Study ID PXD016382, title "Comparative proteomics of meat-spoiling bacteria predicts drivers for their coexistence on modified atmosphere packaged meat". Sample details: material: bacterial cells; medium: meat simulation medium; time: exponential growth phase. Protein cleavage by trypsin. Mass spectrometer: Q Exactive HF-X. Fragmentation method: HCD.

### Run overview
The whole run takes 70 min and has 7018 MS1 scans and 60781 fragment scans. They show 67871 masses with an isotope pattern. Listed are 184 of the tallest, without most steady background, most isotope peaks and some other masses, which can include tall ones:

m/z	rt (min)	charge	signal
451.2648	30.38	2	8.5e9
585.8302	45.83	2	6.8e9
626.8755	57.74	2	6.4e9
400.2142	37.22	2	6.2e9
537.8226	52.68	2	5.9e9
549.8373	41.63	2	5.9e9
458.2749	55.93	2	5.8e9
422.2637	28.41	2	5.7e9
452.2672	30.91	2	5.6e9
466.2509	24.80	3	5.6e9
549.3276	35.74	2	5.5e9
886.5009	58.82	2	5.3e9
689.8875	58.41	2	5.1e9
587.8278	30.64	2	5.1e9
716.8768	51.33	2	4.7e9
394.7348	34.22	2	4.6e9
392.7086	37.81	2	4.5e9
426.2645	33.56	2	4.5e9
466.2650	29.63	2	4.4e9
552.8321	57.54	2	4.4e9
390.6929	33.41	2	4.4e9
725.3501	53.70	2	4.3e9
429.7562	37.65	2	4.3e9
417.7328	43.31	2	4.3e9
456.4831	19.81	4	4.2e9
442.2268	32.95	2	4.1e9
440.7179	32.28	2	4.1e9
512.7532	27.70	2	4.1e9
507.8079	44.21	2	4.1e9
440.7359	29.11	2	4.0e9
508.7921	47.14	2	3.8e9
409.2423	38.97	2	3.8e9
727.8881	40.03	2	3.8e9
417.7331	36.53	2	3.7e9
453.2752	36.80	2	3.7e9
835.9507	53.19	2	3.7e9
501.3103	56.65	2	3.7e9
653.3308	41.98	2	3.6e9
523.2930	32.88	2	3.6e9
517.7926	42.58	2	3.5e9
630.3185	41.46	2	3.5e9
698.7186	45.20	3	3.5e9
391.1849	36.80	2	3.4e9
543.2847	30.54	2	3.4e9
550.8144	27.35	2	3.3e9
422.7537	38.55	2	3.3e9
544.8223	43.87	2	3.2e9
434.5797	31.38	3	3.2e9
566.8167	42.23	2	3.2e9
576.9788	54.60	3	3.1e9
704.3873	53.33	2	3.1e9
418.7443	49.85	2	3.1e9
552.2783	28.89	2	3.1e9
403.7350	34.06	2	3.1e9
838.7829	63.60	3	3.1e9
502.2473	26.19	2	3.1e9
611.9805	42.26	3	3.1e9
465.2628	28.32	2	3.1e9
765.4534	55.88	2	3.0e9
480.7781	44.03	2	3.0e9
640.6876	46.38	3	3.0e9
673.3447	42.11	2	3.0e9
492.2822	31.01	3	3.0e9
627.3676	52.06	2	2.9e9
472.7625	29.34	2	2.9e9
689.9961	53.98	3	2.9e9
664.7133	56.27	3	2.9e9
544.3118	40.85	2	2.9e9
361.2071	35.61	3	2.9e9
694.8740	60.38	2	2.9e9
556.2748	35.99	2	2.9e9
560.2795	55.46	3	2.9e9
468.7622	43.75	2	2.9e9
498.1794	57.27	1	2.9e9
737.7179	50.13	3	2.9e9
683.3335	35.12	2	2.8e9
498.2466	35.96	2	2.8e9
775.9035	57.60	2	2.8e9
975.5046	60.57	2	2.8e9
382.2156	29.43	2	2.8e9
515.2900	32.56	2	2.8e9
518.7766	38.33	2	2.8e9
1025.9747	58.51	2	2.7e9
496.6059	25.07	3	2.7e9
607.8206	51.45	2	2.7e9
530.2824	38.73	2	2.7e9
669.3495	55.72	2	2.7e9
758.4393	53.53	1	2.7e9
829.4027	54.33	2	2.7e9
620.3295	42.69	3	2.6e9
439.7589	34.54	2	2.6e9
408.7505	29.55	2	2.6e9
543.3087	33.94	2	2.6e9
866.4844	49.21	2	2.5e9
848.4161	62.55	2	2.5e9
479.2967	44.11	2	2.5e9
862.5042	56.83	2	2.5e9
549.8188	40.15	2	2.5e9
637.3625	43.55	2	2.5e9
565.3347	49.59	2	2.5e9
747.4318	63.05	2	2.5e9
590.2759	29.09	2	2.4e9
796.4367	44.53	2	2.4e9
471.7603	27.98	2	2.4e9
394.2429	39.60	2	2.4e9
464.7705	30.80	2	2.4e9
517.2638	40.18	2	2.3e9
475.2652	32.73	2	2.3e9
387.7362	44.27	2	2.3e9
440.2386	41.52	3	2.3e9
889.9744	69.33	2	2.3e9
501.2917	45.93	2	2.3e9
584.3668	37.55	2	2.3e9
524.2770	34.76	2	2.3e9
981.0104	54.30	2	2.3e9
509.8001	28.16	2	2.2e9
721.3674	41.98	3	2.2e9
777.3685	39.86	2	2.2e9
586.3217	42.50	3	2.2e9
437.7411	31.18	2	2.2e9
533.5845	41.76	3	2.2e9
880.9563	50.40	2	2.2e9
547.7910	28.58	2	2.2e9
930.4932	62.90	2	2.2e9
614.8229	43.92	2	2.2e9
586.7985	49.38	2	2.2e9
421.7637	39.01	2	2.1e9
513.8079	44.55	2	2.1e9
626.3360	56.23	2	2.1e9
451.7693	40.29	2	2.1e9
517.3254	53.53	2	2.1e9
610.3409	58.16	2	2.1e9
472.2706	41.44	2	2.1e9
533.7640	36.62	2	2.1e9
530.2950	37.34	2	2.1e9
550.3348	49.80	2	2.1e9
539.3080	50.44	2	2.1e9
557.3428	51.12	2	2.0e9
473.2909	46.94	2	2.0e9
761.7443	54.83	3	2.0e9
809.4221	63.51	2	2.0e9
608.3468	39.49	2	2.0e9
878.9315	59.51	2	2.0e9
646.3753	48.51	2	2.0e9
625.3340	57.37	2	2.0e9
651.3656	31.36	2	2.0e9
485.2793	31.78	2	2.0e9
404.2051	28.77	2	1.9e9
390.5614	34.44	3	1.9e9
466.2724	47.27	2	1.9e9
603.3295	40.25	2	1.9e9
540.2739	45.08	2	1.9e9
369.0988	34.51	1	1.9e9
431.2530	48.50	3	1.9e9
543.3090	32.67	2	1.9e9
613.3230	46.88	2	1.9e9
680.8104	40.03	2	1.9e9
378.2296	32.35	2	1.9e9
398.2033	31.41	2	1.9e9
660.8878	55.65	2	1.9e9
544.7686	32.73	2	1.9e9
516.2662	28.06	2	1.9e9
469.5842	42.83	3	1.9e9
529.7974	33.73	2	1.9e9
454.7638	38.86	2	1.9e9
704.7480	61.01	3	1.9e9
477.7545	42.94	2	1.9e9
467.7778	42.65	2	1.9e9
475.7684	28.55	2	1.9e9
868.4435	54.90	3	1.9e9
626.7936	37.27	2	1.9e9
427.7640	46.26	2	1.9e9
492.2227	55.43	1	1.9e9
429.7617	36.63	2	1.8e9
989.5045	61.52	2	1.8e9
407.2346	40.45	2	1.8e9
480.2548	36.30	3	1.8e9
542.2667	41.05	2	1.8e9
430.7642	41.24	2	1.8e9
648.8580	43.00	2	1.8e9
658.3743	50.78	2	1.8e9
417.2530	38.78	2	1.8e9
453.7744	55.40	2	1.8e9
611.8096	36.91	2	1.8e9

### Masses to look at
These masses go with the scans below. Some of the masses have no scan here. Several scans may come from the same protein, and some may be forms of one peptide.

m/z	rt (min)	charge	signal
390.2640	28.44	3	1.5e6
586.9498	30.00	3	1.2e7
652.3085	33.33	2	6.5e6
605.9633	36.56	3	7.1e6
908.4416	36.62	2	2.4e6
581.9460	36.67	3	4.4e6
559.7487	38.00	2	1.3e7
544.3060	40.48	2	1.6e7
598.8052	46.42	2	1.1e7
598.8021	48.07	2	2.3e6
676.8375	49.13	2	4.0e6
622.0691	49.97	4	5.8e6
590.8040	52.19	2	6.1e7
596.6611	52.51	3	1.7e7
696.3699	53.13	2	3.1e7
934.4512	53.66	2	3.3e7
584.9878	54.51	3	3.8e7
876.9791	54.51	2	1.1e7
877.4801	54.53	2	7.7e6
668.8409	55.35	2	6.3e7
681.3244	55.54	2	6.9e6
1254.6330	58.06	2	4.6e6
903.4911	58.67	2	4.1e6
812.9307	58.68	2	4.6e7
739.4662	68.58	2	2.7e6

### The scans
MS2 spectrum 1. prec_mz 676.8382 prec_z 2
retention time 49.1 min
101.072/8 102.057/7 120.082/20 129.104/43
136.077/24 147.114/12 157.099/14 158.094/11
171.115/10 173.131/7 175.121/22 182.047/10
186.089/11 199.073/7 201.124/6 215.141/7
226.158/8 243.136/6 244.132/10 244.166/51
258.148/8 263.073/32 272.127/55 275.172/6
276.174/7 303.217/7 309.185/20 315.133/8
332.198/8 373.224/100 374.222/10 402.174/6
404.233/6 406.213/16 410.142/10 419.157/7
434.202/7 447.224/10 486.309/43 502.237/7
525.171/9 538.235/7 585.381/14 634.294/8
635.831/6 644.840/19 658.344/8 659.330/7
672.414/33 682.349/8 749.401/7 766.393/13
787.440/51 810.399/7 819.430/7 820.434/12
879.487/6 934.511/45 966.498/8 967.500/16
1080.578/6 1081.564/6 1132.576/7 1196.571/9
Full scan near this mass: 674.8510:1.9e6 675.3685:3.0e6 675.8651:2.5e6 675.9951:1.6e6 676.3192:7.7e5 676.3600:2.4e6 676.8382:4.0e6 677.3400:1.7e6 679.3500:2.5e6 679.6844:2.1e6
Candidate: GVDM(ox)FDSVLPTR 99%
Fragment ions:
- Imm-F, 120.082
- a2, 129.104
- b2, 157.099
- y1-NH3, 158.094
- y1, 175.121
- a3, 244.132
- internal-DM(ox), 263.073
- b3, 272.127
- y2, 276.174
- y3, 373.224
- internal-DM(ox)F, 410.142
- y4, 486.309
- b5-CH4SO, 502.237
- internal-DM(ox)FD, 525.171
- y5, 585.381
- p-CH4SO(2+), 644.840
- y6, 672.414
- y7, 787.440
- y8, 934.511
- y10-CH4SO, 1132.576
- y10, 1196.571

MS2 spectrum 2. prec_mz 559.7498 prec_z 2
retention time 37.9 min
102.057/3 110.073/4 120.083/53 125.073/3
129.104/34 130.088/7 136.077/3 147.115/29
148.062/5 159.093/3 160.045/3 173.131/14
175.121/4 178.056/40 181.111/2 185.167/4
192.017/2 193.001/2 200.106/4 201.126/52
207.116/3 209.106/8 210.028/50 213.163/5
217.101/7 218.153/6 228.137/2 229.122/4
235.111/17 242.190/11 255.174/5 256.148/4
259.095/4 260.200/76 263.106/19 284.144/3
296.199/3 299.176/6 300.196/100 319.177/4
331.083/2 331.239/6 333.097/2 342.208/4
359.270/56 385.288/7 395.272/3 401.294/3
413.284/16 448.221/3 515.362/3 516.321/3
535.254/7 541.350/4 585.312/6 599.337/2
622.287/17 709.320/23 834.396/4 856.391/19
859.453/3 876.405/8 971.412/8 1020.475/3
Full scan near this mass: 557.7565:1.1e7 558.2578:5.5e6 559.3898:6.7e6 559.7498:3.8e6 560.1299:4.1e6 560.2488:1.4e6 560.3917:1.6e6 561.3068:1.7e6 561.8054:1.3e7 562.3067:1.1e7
Candidate: FDFSSSESGR 99%
Fragment ions:
- Imm-E, 102.057
- Imm-F, 120.083
- y1, 175.121
- a2, 235.111
- b2, 263.106
- y3, 319.177
- y4, 448.221
- y5, 535.254
- y6, 622.287
- y7, 709.320
- y8, 856.391
- y9, 971.412

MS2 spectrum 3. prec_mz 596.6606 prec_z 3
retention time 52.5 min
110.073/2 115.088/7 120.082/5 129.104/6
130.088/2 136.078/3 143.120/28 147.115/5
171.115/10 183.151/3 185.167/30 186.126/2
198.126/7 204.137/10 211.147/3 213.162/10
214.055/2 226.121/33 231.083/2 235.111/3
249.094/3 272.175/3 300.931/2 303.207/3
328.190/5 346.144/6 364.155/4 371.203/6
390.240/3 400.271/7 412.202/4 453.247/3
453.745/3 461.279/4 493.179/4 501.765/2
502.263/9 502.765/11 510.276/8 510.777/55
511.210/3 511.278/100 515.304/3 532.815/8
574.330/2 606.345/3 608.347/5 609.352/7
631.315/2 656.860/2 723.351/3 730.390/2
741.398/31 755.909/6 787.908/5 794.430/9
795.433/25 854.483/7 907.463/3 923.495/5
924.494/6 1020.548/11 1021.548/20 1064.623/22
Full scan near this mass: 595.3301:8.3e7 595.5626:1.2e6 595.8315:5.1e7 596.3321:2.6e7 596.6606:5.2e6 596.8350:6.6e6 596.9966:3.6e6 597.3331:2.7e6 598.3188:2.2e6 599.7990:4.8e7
Candidate: VLDFTM(ox)PLLPEDKPR selected as M+1 99%
Fragment ions:
- Imm-F, 120.082
- a2, 185.167
- b2, 213.162
- y2, 272.175
- b3, 328.190
- internal-DFT-H2O, 346.144
- internal-DFT, 364.155
- y6(2+), 371.203
- y3, 400.271
- y4, 515.304
- y9(2+), 532.815
- y11(2+), 656.860
- b6, 723.351
- y12(2+), 730.390
- y6, 741.398
- y13-CH4SO(2+), 755.909
- y13(2+), 787.908
- y7, 854.483
- y9, 1064.623

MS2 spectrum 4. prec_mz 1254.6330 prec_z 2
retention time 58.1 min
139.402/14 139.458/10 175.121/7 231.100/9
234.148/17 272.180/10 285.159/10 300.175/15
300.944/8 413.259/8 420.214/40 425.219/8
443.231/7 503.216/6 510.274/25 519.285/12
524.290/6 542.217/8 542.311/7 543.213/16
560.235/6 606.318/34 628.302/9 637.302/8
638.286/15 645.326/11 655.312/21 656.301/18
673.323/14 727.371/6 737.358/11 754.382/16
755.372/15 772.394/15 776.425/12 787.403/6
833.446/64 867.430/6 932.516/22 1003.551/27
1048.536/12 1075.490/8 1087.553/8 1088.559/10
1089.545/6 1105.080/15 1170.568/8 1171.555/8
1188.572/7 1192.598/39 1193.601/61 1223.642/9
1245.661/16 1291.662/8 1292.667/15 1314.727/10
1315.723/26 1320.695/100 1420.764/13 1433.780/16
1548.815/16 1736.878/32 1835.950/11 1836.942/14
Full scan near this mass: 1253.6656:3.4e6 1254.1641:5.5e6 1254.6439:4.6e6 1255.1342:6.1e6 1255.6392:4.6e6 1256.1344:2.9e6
Candidate: TESANGLVGMDLPGYAVGGLSVGESK 99%
Fragment ions:
- b2, 231.100
- y2, 234.148
- internal-NGL, 285.159
- y4, 420.214
- b5, 503.216
- y5, 519.285
- b6-NH3, 543.213
- b6, 560.235
- y6, 606.318
- a7, 645.326
- b7-H2O, 655.312
- b7-NH3, 656.301
- b7, 673.323
- b8-H2O, 754.382
- b8-NH3, 755.372
- b8, 772.394
- y8, 776.425
- y9, 833.446
- y10, 932.516
- y11, 1003.551
- b11, 1075.490
- y23-NH3(2+), 1087.553
- b12-H2O, 1170.568
- b12-NH3, 1171.555
- b12, 1188.572
- y13, 1223.642
- y14, 1320.695
- y15, 1433.780
- y16, 1548.815
- y18, 1736.878
- y19, 1835.950
- y19 isotope, 1836.942

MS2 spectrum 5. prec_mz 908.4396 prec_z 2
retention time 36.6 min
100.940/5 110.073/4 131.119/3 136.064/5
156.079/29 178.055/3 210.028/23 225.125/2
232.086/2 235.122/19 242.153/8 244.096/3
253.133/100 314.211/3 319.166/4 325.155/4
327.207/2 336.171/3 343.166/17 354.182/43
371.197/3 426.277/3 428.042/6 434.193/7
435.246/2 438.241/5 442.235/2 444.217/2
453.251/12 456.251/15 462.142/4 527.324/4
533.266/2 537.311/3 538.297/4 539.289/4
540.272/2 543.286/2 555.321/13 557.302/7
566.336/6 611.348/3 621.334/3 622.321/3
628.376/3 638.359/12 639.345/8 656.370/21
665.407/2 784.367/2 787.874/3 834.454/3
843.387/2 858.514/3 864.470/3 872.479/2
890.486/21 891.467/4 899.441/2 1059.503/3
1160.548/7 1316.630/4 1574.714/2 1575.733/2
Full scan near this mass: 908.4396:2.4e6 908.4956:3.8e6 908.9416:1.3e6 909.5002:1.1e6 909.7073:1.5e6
Candidate: LQEEGVTFQNHVN(deam)GDK 80%
Fragment ions:
- Imm-H, 110.073
- b2-NH3, 225.125
- b2, 242.153
- y3, 319.166
- b3, 371.197
- y4, 434.193
- y5, 533.266
- y7, 784.367
- y14(2+), 787.874
- y15-NH3(2+), 843.387
- p-H2O(2+), 899.441
- y9, 1059.503
- y10, 1160.548
- y12, 1316.630
- y14, 1574.714

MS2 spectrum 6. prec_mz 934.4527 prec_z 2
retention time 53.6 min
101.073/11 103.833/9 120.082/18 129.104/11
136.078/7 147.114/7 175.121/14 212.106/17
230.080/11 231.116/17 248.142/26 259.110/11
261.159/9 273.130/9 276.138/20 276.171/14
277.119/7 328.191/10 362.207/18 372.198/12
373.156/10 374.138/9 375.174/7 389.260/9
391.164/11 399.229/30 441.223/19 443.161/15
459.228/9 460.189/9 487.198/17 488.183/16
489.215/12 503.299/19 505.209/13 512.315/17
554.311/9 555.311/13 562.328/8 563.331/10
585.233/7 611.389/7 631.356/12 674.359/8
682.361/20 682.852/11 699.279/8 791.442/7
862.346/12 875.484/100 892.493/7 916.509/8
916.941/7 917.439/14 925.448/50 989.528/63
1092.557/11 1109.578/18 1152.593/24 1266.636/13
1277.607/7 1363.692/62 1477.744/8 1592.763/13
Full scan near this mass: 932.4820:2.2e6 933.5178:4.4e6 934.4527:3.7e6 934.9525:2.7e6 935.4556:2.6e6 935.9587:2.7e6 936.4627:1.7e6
Candidate: QFDNPNYNPFQNLTR 99%
Fragment ions:
- a1, 101.073
- Imm-F, 120.082
- Imm-Y, 136.078
- y1, 175.121
- internal-NP, 212.106
- internal-DN, 230.080
- a2, 248.142
- b2-NH3, 259.110
- b2, 276.138
- y2, 276.171
- b3-H2O, 373.156
- b3-NH3, 374.138
- internal-PNY, 375.174
- y3, 389.260
- b3, 391.164
- b4-H2O, 487.198
- b4-NH3, 488.183
- internal-NPNY, 489.215
- y4, 503.299
- b4, 505.209
- b5-NH3, 585.233
- y5, 631.356
- b6-NH3, 699.279
- b7-NH3, 862.346
- y7, 875.484
- p-H2O(2+), 925.448
- y8, 989.528
- y9, 1152.593
- y10, 1266.636
- y11, 1363.692
- y12, 1477.744
- y13, 1592.763

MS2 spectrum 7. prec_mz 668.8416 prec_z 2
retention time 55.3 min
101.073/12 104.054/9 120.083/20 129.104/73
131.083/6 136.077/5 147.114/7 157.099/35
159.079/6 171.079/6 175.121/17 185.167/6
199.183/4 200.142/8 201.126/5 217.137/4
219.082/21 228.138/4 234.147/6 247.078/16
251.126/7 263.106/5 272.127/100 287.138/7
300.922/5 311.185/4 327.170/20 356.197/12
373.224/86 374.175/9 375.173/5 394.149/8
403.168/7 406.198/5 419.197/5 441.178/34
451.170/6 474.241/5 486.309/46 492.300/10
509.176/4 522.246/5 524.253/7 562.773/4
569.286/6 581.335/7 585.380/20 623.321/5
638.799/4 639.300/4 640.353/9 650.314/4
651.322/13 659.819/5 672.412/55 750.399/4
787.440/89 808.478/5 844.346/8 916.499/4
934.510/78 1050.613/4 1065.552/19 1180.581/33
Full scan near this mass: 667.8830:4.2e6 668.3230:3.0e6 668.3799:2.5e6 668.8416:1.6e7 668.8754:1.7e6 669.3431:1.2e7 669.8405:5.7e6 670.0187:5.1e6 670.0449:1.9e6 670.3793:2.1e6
Compared with scan 1, this peptide measures about 15.99 Da lighter. Recurring here: scan 1's b3, y1, y3, y4, y5, y6, y7 and y8. Moved by the same mass: scan 1's y10 to 1180.581.
Candidate: GVDMFDSVLPTR 99%
Fragment ions:
- Imm-M, 104.054
- Imm-F, 120.083
- a2, 129.104
- b2, 157.099
- y1, 175.121
- internal-DM-CO, 219.082
- internal-DM, 247.078
- internal-FD, 263.106
- b3, 272.127
- y3-NH3, 356.197
- y3, 373.224
- a4, 375.173
- internal-DMF, 394.149
- b4, 403.168
- y4, 486.309
- internal-DMFD, 509.176
- y5, 585.380
- y6, 672.412
- y7, 787.440
- y8-H2O, 916.499
- y8, 934.510
- y9, 1065.552
- y10, 1180.581

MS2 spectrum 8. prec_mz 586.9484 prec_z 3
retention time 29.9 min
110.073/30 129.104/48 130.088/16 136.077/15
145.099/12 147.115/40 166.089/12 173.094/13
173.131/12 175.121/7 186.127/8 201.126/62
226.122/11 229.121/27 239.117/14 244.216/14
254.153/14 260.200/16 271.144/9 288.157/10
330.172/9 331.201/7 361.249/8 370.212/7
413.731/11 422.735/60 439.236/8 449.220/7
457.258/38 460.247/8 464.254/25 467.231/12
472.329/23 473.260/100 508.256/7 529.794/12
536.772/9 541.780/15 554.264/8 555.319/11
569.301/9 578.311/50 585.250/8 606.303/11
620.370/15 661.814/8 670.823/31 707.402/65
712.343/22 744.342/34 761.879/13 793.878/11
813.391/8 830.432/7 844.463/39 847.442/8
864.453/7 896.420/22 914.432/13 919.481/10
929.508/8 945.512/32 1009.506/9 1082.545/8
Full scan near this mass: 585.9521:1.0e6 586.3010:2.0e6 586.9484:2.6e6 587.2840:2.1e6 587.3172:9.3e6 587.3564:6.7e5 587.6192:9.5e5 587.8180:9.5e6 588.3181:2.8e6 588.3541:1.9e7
Candidate: ATVM(ox)EEYGYNKPNAR 99%
Fragment ions:
- Imm-Y, 136.077
- a2, 145.099
- b2, 173.094
- y1, 175.121
- b3-H2O, 254.153
- y4, 457.258
- y8(2+), 460.247
- y9(2+), 541.780
- y10(2+), 606.303
- y11-H2O(2+), 661.814
- y11(2+), 670.823
- y12-CH4SO(2+), 712.343
- y12(2+), 744.342
- y13-CH4SO(2+), 761.879
- y13(2+), 793.878
- y8, 919.481
- y9, 1082.545
Likely co-fragmented peptide: DITHSSTATLK, 2+, precursor 587.32. Ions: y1 147.115, b2 229.121, y2 260.200, b3 330.172, y3 361.249, b4 467.231, b5 554.264, y6 620.370, y7 707.402, y8 844.463, b9 914.432, y9 945.512

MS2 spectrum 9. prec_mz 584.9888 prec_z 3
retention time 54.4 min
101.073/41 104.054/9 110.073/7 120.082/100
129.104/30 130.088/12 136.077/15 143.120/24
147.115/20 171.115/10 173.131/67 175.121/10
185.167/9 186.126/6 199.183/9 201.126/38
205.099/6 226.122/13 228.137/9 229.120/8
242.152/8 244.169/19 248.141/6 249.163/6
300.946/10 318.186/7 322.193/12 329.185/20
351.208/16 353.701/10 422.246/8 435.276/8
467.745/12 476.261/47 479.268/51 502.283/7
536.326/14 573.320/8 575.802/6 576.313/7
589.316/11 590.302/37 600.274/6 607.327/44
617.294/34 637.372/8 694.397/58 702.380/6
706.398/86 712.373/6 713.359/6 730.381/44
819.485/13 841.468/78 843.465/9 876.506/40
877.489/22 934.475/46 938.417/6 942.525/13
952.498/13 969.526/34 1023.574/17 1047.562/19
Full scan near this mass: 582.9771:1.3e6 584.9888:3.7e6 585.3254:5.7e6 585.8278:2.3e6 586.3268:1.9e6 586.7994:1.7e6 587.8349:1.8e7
Candidate: KTDSQGLFGIVQGAGFK 99%
Fragment ions:
- Imm-Q, 101.073
- Imm-F, 120.082
- y1-H2O, 129.104
- y1-NH3, 130.088
- internal-GL-CO, 143.120
- y1, 147.115
- internal-GL, 171.115
- internal-FG, 205.099
- internal-VQ, 228.137
- internal-GLF, 318.186
- y3, 351.208
- y7(2+), 353.701
- y4, 422.246
- b9(2+), 467.745
- y5, 479.268
- y6-NH3, 590.302
- b6-NH3, 600.274
- y6, 607.327
- b6, 617.294
- y7, 706.398
- b7-H2O, 712.373
- b7-NH3, 713.359
- b7, 730.381
- y8, 819.485
- y9, 876.506
- b9, 934.475
- y10, 1023.574
- b10, 1047.562

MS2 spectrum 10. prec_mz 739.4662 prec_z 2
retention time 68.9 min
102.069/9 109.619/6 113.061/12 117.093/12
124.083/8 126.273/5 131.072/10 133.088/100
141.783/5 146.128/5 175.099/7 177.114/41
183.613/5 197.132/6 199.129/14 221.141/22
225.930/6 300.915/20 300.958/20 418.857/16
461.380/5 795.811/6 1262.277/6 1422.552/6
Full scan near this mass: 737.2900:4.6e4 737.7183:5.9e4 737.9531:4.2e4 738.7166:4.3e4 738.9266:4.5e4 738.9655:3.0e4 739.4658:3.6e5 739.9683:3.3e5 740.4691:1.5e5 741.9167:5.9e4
Candidate: no peptide assigned

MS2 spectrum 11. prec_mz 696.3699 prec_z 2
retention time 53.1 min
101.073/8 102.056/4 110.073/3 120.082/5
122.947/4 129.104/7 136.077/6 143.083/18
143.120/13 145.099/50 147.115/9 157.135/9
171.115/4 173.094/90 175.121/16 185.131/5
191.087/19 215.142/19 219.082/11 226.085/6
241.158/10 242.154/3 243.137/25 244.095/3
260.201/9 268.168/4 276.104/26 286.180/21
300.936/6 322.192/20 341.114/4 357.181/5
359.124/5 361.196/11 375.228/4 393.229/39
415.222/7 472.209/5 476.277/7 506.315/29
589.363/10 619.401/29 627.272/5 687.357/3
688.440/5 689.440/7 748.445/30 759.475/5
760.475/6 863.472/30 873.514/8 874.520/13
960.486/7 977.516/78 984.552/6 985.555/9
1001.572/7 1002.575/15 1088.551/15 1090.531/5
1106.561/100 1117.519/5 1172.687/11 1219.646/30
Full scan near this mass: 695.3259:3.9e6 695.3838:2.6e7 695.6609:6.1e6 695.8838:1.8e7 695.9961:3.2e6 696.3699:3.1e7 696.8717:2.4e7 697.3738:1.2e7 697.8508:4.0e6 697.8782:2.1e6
Candidate: TAIENDELLAFR 99%
Fragment ions:
- Imm-E, 102.056
- Imm-F, 120.082
- a2, 145.099
- internal-AI-CO, 157.135
- b2, 173.094
- y1, 175.121
- internal-AI, 185.131
- internal-IE-CO, 215.142
- internal-EN-H2O, 226.085
- internal-IE, 243.137
- internal-EN, 244.095
- b3-H2O, 268.168
- b3, 286.180
- y2, 322.192
- internal-END-H2O, 341.114
- internal-IEN, 357.181
- internal-END, 359.124
- y3, 393.229
- b4, 415.222
- internal-IEND, 472.209
- y4, 506.315
- y5, 619.401
- b6-NH3, 627.272
- y6, 748.445
- y7, 863.472
- y8-NH3, 960.486
- y8, 977.516
- y9-H2O, 1088.551
- y9, 1106.561
- y10, 1219.646
Likely co-fragmented peptide: SMGIQNAVLTDLK, 2+, precursor 695.38. Ions: y1 147.115, b2 219.082, y2 260.201, b3 276.104, y3 375.228, y4 476.277, y5 589.363, y7 759.475, y8 873.514, y9 1001.572

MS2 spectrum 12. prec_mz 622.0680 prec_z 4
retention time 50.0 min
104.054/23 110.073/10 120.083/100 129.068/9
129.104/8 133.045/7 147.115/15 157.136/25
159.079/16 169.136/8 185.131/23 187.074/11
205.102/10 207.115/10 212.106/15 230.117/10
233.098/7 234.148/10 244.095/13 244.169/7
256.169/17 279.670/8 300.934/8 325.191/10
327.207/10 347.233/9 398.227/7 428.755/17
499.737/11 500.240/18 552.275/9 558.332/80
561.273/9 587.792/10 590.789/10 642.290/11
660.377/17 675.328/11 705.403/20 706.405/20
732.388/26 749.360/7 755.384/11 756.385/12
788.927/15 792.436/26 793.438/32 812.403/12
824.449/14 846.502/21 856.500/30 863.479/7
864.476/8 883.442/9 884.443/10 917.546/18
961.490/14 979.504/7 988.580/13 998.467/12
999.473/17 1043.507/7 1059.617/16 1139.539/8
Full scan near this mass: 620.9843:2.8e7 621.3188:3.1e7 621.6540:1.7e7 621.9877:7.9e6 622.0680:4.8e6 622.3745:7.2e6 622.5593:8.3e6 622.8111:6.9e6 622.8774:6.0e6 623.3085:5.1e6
Candidate: IHTPHGTFETPMFMPVGTQGAVK selected as M+2 60%
Fragment ions:
- Imm-M, 104.054
- Imm-H, 110.073
- Imm-F, 120.083
- y1-H2O, 129.104
- y1, 147.115
- y9(2+), 428.755
- b10-H2O(2+), 552.275
- y7, 660.377
- b12(2+), 675.328
- y14(2+), 732.388
- y9, 856.500

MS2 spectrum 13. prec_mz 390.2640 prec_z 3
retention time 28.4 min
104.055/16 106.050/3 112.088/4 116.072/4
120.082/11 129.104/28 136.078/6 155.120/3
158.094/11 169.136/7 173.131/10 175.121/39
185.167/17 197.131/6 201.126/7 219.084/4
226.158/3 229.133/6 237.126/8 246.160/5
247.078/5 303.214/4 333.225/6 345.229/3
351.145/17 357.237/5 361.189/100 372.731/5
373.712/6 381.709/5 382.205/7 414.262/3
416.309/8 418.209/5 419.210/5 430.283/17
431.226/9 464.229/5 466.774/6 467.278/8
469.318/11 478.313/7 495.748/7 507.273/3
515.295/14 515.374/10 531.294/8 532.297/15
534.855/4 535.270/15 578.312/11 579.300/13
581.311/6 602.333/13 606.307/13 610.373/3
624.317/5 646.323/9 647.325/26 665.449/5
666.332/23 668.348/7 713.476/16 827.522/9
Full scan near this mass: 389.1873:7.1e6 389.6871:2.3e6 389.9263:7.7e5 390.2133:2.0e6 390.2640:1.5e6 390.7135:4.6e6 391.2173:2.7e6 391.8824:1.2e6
Candidate: VLKNPTVLKR selected as M+1 99%
Fragment ions:
- Imm-R-NH3, 112.088
- y1-NH3, 158.094
- y1, 175.121
- a2, 185.167
- y2, 303.214
- y6(2+), 357.237
- y7(2+), 414.262
- y3, 416.309
- y8(2+), 478.313
- y4, 515.374
- y9(2+), 534.855
- y6, 713.476
- y7, 827.522

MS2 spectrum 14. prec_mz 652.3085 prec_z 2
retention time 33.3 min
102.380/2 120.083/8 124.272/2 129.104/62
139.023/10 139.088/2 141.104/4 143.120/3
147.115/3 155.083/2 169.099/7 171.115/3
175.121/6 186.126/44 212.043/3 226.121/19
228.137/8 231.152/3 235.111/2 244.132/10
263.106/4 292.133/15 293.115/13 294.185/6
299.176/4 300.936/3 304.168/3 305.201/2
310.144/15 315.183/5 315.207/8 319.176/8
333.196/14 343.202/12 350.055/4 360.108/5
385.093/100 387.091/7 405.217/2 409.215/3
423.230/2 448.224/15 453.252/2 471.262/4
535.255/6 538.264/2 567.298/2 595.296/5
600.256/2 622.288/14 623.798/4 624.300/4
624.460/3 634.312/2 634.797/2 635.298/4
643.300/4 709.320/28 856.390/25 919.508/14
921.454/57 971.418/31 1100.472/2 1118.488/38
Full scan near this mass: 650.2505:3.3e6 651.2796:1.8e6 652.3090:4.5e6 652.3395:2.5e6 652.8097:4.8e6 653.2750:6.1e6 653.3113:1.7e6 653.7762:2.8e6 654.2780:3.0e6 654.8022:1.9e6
Compared with scan 2, the neutral mass is about 185.12 Da heavier. Shared peaks include scan 2's y1, y3, y5, y6, y7 and y9. Shifted by that mass: that scan's b2 to 448.224 (b4 here).
Candidate: GKFDFSSSESGR 99%
Fragment ions:
- Imm-F, 120.083
- b2-NH3, 169.099
- y1, 175.121
- b2, 186.126
- a3, 305.201
- b3-H2O, 315.183
- y3, 319.176
- b3, 333.196
- b4, 448.224
- y5, 535.255
- a5, 567.298
- b5, 595.296
- y6, 622.288
- y11(2+), 623.798
- y11(2+) isotope, 624.300
- p-H2O(2+), 643.300
- y7, 709.320
- b8, 856.390
- y9, 971.418
- y10-H2O, 1100.472
- y10, 1118.488

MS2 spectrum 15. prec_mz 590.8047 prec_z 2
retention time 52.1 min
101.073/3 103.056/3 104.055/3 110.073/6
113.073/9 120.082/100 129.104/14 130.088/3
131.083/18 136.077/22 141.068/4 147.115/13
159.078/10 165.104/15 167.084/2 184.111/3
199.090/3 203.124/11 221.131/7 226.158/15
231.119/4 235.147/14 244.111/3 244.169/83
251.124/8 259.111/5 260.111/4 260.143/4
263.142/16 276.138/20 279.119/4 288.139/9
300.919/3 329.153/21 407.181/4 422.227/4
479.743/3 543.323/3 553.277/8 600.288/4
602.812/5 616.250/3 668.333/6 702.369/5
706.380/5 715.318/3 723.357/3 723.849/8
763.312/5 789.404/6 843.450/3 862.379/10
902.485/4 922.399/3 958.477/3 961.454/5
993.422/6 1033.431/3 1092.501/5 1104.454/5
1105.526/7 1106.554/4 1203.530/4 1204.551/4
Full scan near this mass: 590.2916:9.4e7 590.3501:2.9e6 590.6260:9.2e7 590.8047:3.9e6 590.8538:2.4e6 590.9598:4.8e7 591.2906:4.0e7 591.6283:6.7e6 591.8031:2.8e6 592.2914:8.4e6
Candidate: MFLSPEVAMR 90%
Fragment ions:
- Imm-M, 104.055
- Imm-F, 120.082
- a2, 251.124
- b2, 279.119
- y6, 702.369
- y7, 789.404
- y8, 902.485

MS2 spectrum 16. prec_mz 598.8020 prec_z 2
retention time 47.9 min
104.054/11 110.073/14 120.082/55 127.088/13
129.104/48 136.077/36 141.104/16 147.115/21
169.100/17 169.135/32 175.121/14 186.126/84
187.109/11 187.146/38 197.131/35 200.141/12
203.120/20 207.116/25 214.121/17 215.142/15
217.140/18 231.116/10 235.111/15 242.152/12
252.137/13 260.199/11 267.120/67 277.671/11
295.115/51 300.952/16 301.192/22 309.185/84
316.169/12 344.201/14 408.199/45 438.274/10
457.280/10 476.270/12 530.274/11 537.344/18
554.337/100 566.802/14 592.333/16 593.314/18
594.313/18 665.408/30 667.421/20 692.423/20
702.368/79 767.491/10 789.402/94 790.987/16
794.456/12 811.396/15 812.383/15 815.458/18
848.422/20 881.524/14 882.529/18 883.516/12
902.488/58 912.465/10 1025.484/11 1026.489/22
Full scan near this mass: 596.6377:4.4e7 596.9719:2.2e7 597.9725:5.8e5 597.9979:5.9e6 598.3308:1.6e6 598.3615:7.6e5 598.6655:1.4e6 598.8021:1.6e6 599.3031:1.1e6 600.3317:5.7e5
Relative to scan 15, the neutral mass is about 15.99 Da heavier. The peaks in common include scan 15's y6, y7 and y8. Shifted by that mass: scan 15's b2 to 295.115.
Candidate: M(ox)FLSPEVAMR 99%
Fragment ions:
- Imm-M, 104.054
- Imm-F, 120.082
- y1, 175.121
- b2-CH4SO, 231.116
- a2, 267.120
- b2, 295.115
- b3-CH4SO, 344.201
- b3, 408.199
- y4, 476.270
- p-CH4SO(2+), 566.802
- y6, 702.368
- y7, 789.402
- y8, 902.488

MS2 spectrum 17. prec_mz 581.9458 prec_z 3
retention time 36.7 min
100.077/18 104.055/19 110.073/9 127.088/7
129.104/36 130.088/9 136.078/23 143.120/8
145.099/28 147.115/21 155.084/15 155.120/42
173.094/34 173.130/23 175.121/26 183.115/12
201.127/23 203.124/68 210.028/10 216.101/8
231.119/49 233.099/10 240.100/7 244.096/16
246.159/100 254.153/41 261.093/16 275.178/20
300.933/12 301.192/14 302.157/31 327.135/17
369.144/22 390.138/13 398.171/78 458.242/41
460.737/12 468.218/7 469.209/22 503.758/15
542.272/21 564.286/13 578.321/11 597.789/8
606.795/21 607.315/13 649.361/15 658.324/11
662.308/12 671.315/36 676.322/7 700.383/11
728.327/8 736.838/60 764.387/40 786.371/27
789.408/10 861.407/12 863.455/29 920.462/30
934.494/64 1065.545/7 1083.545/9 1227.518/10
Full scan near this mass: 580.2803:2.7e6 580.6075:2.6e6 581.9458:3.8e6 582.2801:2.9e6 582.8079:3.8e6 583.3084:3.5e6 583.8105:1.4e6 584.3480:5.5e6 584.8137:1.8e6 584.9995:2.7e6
Against scan 8, this peptide measures about 15.01 Da lighter. Recurring here: scan 8's b2 and y1. Moved by the same mass, divided by the ion's charge: scan 8's y12(2+) to 736.838, y13(2+) to 786.371.
Candidate: ATVMEEYGYNKPN(deam)AR 98%
Fragment ions:
- Imm-M, 104.055
- Imm-Y, 136.078
- a2, 145.099
- b2-H2O, 155.084
- b2, 173.094
- y1, 175.121
- y2, 246.159
- b3-H2O, 254.153
- internal-MEE, 390.138
- y4, 458.242
- y8(2+), 460.737
- y9(2+), 542.272
- y10-H2O(2+), 597.789
- y10(2+), 606.795
- y11-H2O(2+), 662.308
- y11(2+), 671.315
- y6, 700.383
- y12-NH3(2+), 728.327
- y12(2+), 736.838
- y13(2+), 786.371
- y7, 863.455
- y8, 920.462
- y9, 1083.545

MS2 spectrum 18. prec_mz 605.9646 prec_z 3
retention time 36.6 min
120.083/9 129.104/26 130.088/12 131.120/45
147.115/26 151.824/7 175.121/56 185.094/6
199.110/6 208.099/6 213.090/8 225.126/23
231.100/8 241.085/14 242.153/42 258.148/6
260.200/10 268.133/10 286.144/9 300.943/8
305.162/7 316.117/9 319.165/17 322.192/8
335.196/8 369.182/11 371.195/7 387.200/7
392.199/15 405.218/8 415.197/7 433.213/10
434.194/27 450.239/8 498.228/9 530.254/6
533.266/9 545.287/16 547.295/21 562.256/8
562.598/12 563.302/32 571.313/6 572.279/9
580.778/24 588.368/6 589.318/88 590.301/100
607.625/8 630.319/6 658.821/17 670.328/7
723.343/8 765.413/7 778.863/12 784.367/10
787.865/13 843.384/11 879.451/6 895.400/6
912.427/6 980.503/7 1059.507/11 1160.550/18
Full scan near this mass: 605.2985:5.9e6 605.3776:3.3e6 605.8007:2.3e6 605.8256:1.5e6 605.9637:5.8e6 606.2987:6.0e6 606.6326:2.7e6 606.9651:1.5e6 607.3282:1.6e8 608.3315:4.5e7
Candidate: LQEEGVTFQNHVN(deam)GDK 98%
Fragment ions:
- Imm-F, 120.083
- y1-H2O, 129.104
- y1-NH3, 130.088
- y1, 147.115
- b2-NH3, 225.126
- b2, 242.153
- internal-GVT, 258.148
- internal-EGV-H2O, 268.133
- internal-EGV, 286.144
- internal-EEG, 316.117
- y3, 319.165
- b3, 371.195
- internal-GVTF, 405.218
- y4, 434.194
- y9(2+), 530.254
- y5, 533.266
- y10(2+), 580.778
- y11(2+), 630.319
- y12(2+), 658.821
- y6, 670.328
- y13(2+), 723.343
- y14-H2O(2+), 778.863
- y7, 784.367
- y14(2+), 787.865
- y15-NH3(2+), 843.384
- y8-NH3, 895.400
- y8, 912.427
- y9, 1059.507
- y10, 1160.550

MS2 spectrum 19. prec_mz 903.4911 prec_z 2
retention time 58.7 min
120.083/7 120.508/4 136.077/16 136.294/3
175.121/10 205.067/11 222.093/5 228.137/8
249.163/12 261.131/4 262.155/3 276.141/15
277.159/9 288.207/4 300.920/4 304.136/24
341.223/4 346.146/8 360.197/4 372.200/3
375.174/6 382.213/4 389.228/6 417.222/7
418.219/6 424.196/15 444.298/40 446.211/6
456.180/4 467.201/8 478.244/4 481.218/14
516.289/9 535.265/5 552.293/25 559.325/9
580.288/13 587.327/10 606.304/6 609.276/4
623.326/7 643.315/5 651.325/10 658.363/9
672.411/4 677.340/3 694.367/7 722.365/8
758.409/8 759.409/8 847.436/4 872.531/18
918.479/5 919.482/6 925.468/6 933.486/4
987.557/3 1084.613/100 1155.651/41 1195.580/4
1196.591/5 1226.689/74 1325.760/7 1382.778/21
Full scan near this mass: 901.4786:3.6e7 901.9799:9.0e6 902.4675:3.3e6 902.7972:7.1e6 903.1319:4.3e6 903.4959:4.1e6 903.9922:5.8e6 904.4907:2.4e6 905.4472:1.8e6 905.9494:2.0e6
Candidate: YLM(ox)GVAAPDSLIDGVIR 99%
Fragment ions:
- Imm-Y, 136.077
- y1, 175.121
- internal-M(ox)G, 205.067
- internal-GVA, 228.137
- a2, 249.163
- internal-LM(ox), 261.131
- b2, 277.159
- y2, 288.207
- internal-M(ox)GV, 304.136
- b3-CH4SO, 360.197
- internal-M(ox)GVA, 375.174
- b4-CH4SO, 417.222
- b3, 424.196
- y4, 444.298
- b4, 481.218
- b5-CH4SO, 516.289
- a5, 552.293
- y5, 559.325
- b5, 580.288
- b6-CH4SO, 587.327
- a6, 623.326
- b6, 651.325
- b7-CH4SO, 658.363
- y6, 672.411
- a7, 694.367
- b7, 722.365
- y8, 872.531
- y9, 987.557
- y10, 1084.613
- y11, 1155.651
- y12, 1226.689
- y13, 1325.760
- y14, 1382.778

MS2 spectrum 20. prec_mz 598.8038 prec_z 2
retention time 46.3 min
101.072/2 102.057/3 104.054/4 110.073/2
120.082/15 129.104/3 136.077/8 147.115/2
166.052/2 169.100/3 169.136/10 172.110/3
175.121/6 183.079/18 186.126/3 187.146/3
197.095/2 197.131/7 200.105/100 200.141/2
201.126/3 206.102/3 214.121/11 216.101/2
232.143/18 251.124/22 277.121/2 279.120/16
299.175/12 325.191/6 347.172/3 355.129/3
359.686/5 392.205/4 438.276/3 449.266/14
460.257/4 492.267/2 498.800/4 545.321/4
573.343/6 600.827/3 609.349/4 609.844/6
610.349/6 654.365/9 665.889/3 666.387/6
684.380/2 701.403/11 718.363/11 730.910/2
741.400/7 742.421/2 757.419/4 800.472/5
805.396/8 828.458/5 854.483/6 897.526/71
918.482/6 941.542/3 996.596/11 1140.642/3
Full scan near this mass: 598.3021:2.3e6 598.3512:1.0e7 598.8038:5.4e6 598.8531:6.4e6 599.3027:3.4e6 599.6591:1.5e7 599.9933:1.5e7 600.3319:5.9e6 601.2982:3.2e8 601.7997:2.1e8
Relative to scan 15, this peptide measures about 16.00 Da heavier. Recurring here: that scan's b2. Shifted by that mass: that scan's y6 to 718.363, y7 to 805.396, y8 to 918.482.
Candidate: MFLSPEVAM(ox)R 99%
Fragment ions:
- Imm-E, 102.057
- Imm-M, 104.054
- Imm-F, 120.082
- y1, 175.121
- a2, 251.124
- b2, 279.120
- y6(2+), 359.686
- b3, 392.205
- y4, 492.267
- y6-CH4SO, 654.365
- y6, 718.363
- y7-CH4SO, 741.400
- y7, 805.396
- y8-CH4SO, 854.483
- y8, 918.482
Likely co-fragmented peptide: VNVNTEAQLAFHQAVR, 3+, precursor 599.66. Ions: b2 214.121, y5 610.349, y6 757.419, y7 828.458, y8 941.542, y10 1140.642

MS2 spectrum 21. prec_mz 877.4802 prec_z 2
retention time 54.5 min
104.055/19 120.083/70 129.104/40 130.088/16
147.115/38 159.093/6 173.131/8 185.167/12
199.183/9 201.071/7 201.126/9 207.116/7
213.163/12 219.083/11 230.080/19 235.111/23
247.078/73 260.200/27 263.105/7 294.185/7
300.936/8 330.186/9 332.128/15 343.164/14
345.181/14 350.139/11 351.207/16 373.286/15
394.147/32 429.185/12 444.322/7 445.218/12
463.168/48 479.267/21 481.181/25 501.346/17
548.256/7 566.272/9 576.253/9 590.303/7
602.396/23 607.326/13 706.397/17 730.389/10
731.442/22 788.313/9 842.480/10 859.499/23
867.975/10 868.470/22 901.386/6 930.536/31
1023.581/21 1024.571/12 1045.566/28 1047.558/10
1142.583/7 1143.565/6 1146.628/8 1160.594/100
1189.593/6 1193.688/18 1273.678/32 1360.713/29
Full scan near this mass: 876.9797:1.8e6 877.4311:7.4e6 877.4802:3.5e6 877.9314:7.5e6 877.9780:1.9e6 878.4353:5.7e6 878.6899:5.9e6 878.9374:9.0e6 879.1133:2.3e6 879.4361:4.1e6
Candidate: KTDSQGLFGIVQGAGFK selected as M+1 99%
Fragment ions:
- Imm-F, 120.083
- y1-H2O, 129.104
- y1-NH3, 130.088
- y1, 147.115
- y2, 294.185
- b3, 345.181
- y3, 351.207
- y5, 479.267
- y6-NH3, 590.303
- y6, 607.326
- y7, 706.397
- b15(2+), 730.389
- p-H2O(2+), 867.975
- p-NH3(2+), 868.470
- y10, 1023.581
- b10, 1047.558
- b11, 1146.628
- y12, 1193.688

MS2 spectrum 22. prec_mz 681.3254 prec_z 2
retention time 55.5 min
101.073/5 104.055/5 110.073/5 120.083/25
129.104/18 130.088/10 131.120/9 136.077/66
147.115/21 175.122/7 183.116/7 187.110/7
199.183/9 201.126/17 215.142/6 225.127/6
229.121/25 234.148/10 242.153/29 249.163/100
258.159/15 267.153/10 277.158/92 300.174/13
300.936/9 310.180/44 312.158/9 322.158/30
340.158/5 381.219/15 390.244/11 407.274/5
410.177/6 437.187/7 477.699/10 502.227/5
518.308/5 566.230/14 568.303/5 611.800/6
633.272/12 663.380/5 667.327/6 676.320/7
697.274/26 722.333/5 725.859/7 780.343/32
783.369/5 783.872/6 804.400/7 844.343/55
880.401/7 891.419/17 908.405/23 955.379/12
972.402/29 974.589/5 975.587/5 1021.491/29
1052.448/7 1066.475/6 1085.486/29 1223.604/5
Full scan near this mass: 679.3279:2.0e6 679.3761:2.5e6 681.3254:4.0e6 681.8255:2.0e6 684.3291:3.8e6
Candidate: YLLQFMEDM(ox)R 99%
Fragment ions:
- Imm-Q, 101.073
- Imm-M, 104.055
- Imm-F, 120.083
- Imm-Y, 136.077
- y1, 175.122
- internal-LQ, 242.153
- a2, 249.163
- y2-CH4SO, 258.159
- b2, 277.158
- y2, 322.158
- b3, 390.244
- y3, 437.187
- y7-H2O(2+), 477.699
- b4, 518.308
- y4, 566.230
- y5-CH4SO, 633.272
- y5, 697.274
- y6-CH4SO, 780.343
- y6, 844.343
- y7-CH4SO, 908.405
- y7-NH3, 955.379
- y7, 972.402
- y8-CH4SO, 1021.491
- y8, 1085.486

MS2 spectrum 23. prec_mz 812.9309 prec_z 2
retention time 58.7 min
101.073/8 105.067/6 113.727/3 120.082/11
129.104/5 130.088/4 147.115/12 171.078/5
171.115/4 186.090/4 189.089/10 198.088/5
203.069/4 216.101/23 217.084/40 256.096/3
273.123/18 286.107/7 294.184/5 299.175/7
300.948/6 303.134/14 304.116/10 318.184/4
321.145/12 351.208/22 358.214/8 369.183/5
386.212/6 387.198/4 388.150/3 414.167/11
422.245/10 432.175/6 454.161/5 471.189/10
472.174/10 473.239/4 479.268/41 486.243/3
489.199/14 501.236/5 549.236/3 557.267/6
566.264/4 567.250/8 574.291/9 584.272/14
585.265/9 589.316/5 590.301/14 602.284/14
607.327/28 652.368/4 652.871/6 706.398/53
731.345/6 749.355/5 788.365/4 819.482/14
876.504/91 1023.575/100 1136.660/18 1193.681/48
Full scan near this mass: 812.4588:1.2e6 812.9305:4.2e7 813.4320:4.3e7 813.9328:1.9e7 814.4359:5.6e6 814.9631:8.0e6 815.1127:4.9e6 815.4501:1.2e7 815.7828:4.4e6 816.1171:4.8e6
Relative to scan 9, this peptide measures about 128.10 Da lighter. Shared peaks include scan 9's y3, y4, y5, y6, y7, y8, y9 and y10. Moved by the same mass: scan 9's b6 to 489.199 (b5 here), b7 to 602.284 (b6 here).
Candidate: TDSQGLFGIVQGAGFK 99%
Fragment ions:
- Imm-Q, 101.073
- Imm-F, 120.082
- y1-H2O, 129.104
- y1-NH3, 130.088
- y1, 147.115
- internal-GL, 171.115
- internal-QG, 186.090
- a2, 189.089
- internal-SQ-H2O, 198.088
- internal-DS, 203.069
- internal-SQ, 216.101
- b2, 217.084
- internal-SQG, 273.123
- b3-H2O, 286.107
- y2, 294.184
- internal-QGL, 299.175
- b3, 304.116
- internal-GLF, 318.184
- y3, 351.208
- internal-DSQG, 388.150
- b4-H2O, 414.167
- y4, 422.245
- b4, 432.175
- b5-H2O, 471.189
- b5-NH3, 472.174
- y5, 479.268
- b5, 489.199
- a6, 574.291
- b6-H2O, 584.272
- y6-NH3, 590.301
- b6, 602.284
- y6, 607.327
- y7, 706.398
- b7-H2O, 731.345
- b7, 749.355
- b8-H2O, 788.365
- y8, 819.482
- y9, 876.504
- y10, 1023.575
- y11, 1136.660
- y12, 1193.681

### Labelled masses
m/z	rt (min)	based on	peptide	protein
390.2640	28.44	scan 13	VLKNPTVLKR selected as M+1	DUF956 family protein (A0AB35G1U3)
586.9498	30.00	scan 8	ATVM(ox)EEYGYNKPNAR	tgt
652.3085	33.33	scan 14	GKFDFSSSESGR	DUF956 family protein (A0AB35G1U3)
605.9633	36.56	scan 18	LQEEGVTFQNHVN(deam)GDK	tgt
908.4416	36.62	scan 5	LQEEGVTFQNHVN(deam)GDK (uncertain)	tgt, if the peptide is right
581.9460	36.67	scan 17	ATVMEEYGYNKPN(deam)AR	tgt
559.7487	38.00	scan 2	FDFSSSESGR	DUF956 family protein (A0AB35G1U3)
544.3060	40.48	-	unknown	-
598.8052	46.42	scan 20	MFLSPEVAM(ox)R	tgt
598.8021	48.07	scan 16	M(ox)FLSPEVAMR	tgt
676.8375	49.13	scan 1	GVDM(ox)FDSVLPTR	tgt
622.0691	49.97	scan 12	IHTPHGTFETPMFMPVGTQGAVK selected as M+2 (uncertain)	tgt, if the peptide is right
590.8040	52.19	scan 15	MFLSPEVAMR	tgt
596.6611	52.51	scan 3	VLDFTM(ox)PLLPEDKPR selected as M+1	tgt
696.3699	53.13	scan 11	TAIENDELLAFR	tgt
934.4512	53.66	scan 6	QFDNPNYNPFQNLTR	tgt
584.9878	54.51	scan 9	KTDSQGLFGIVQGAGFK	tgt
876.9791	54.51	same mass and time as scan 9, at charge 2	KTDSQGLFGIVQGAGFK	tgt
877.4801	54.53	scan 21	KTDSQGLFGIVQGAGFK selected as M+1	tgt
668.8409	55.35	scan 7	GVDMFDSVLPTR	tgt
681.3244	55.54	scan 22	YLLQFMEDM(ox)R	tgt
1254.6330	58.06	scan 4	TESANGLVGMDLPGYAVGGLSVGESK	tgt
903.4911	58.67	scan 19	YLM(ox)GVAAPDSLIDGVIR	tgt
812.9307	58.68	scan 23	TDSQGLFGIVQGAGFK	tgt
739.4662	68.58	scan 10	unknown	-

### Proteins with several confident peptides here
- Scans 1, 3, 4, 6, 7, 8, 9, 11, 15, 16, 17, 18, 19, 20, 21, 22 and 23: 12 peptides of Queuine tRNA-ribosyltransferase (tgt, A0ABS7V454). These scans cover residues 113-138, 184-200, 204-229, 235-278, 328-342 and 367-403 of its 405 residues. Scans 5 and 12 may belong here too.
- Scans 2, 13 and 14: 3 peptides of DUF956 family protein (KII88_09055, A0AB35G1U3). These scans cover residues 78-89 and 103-112 of its 125 residues.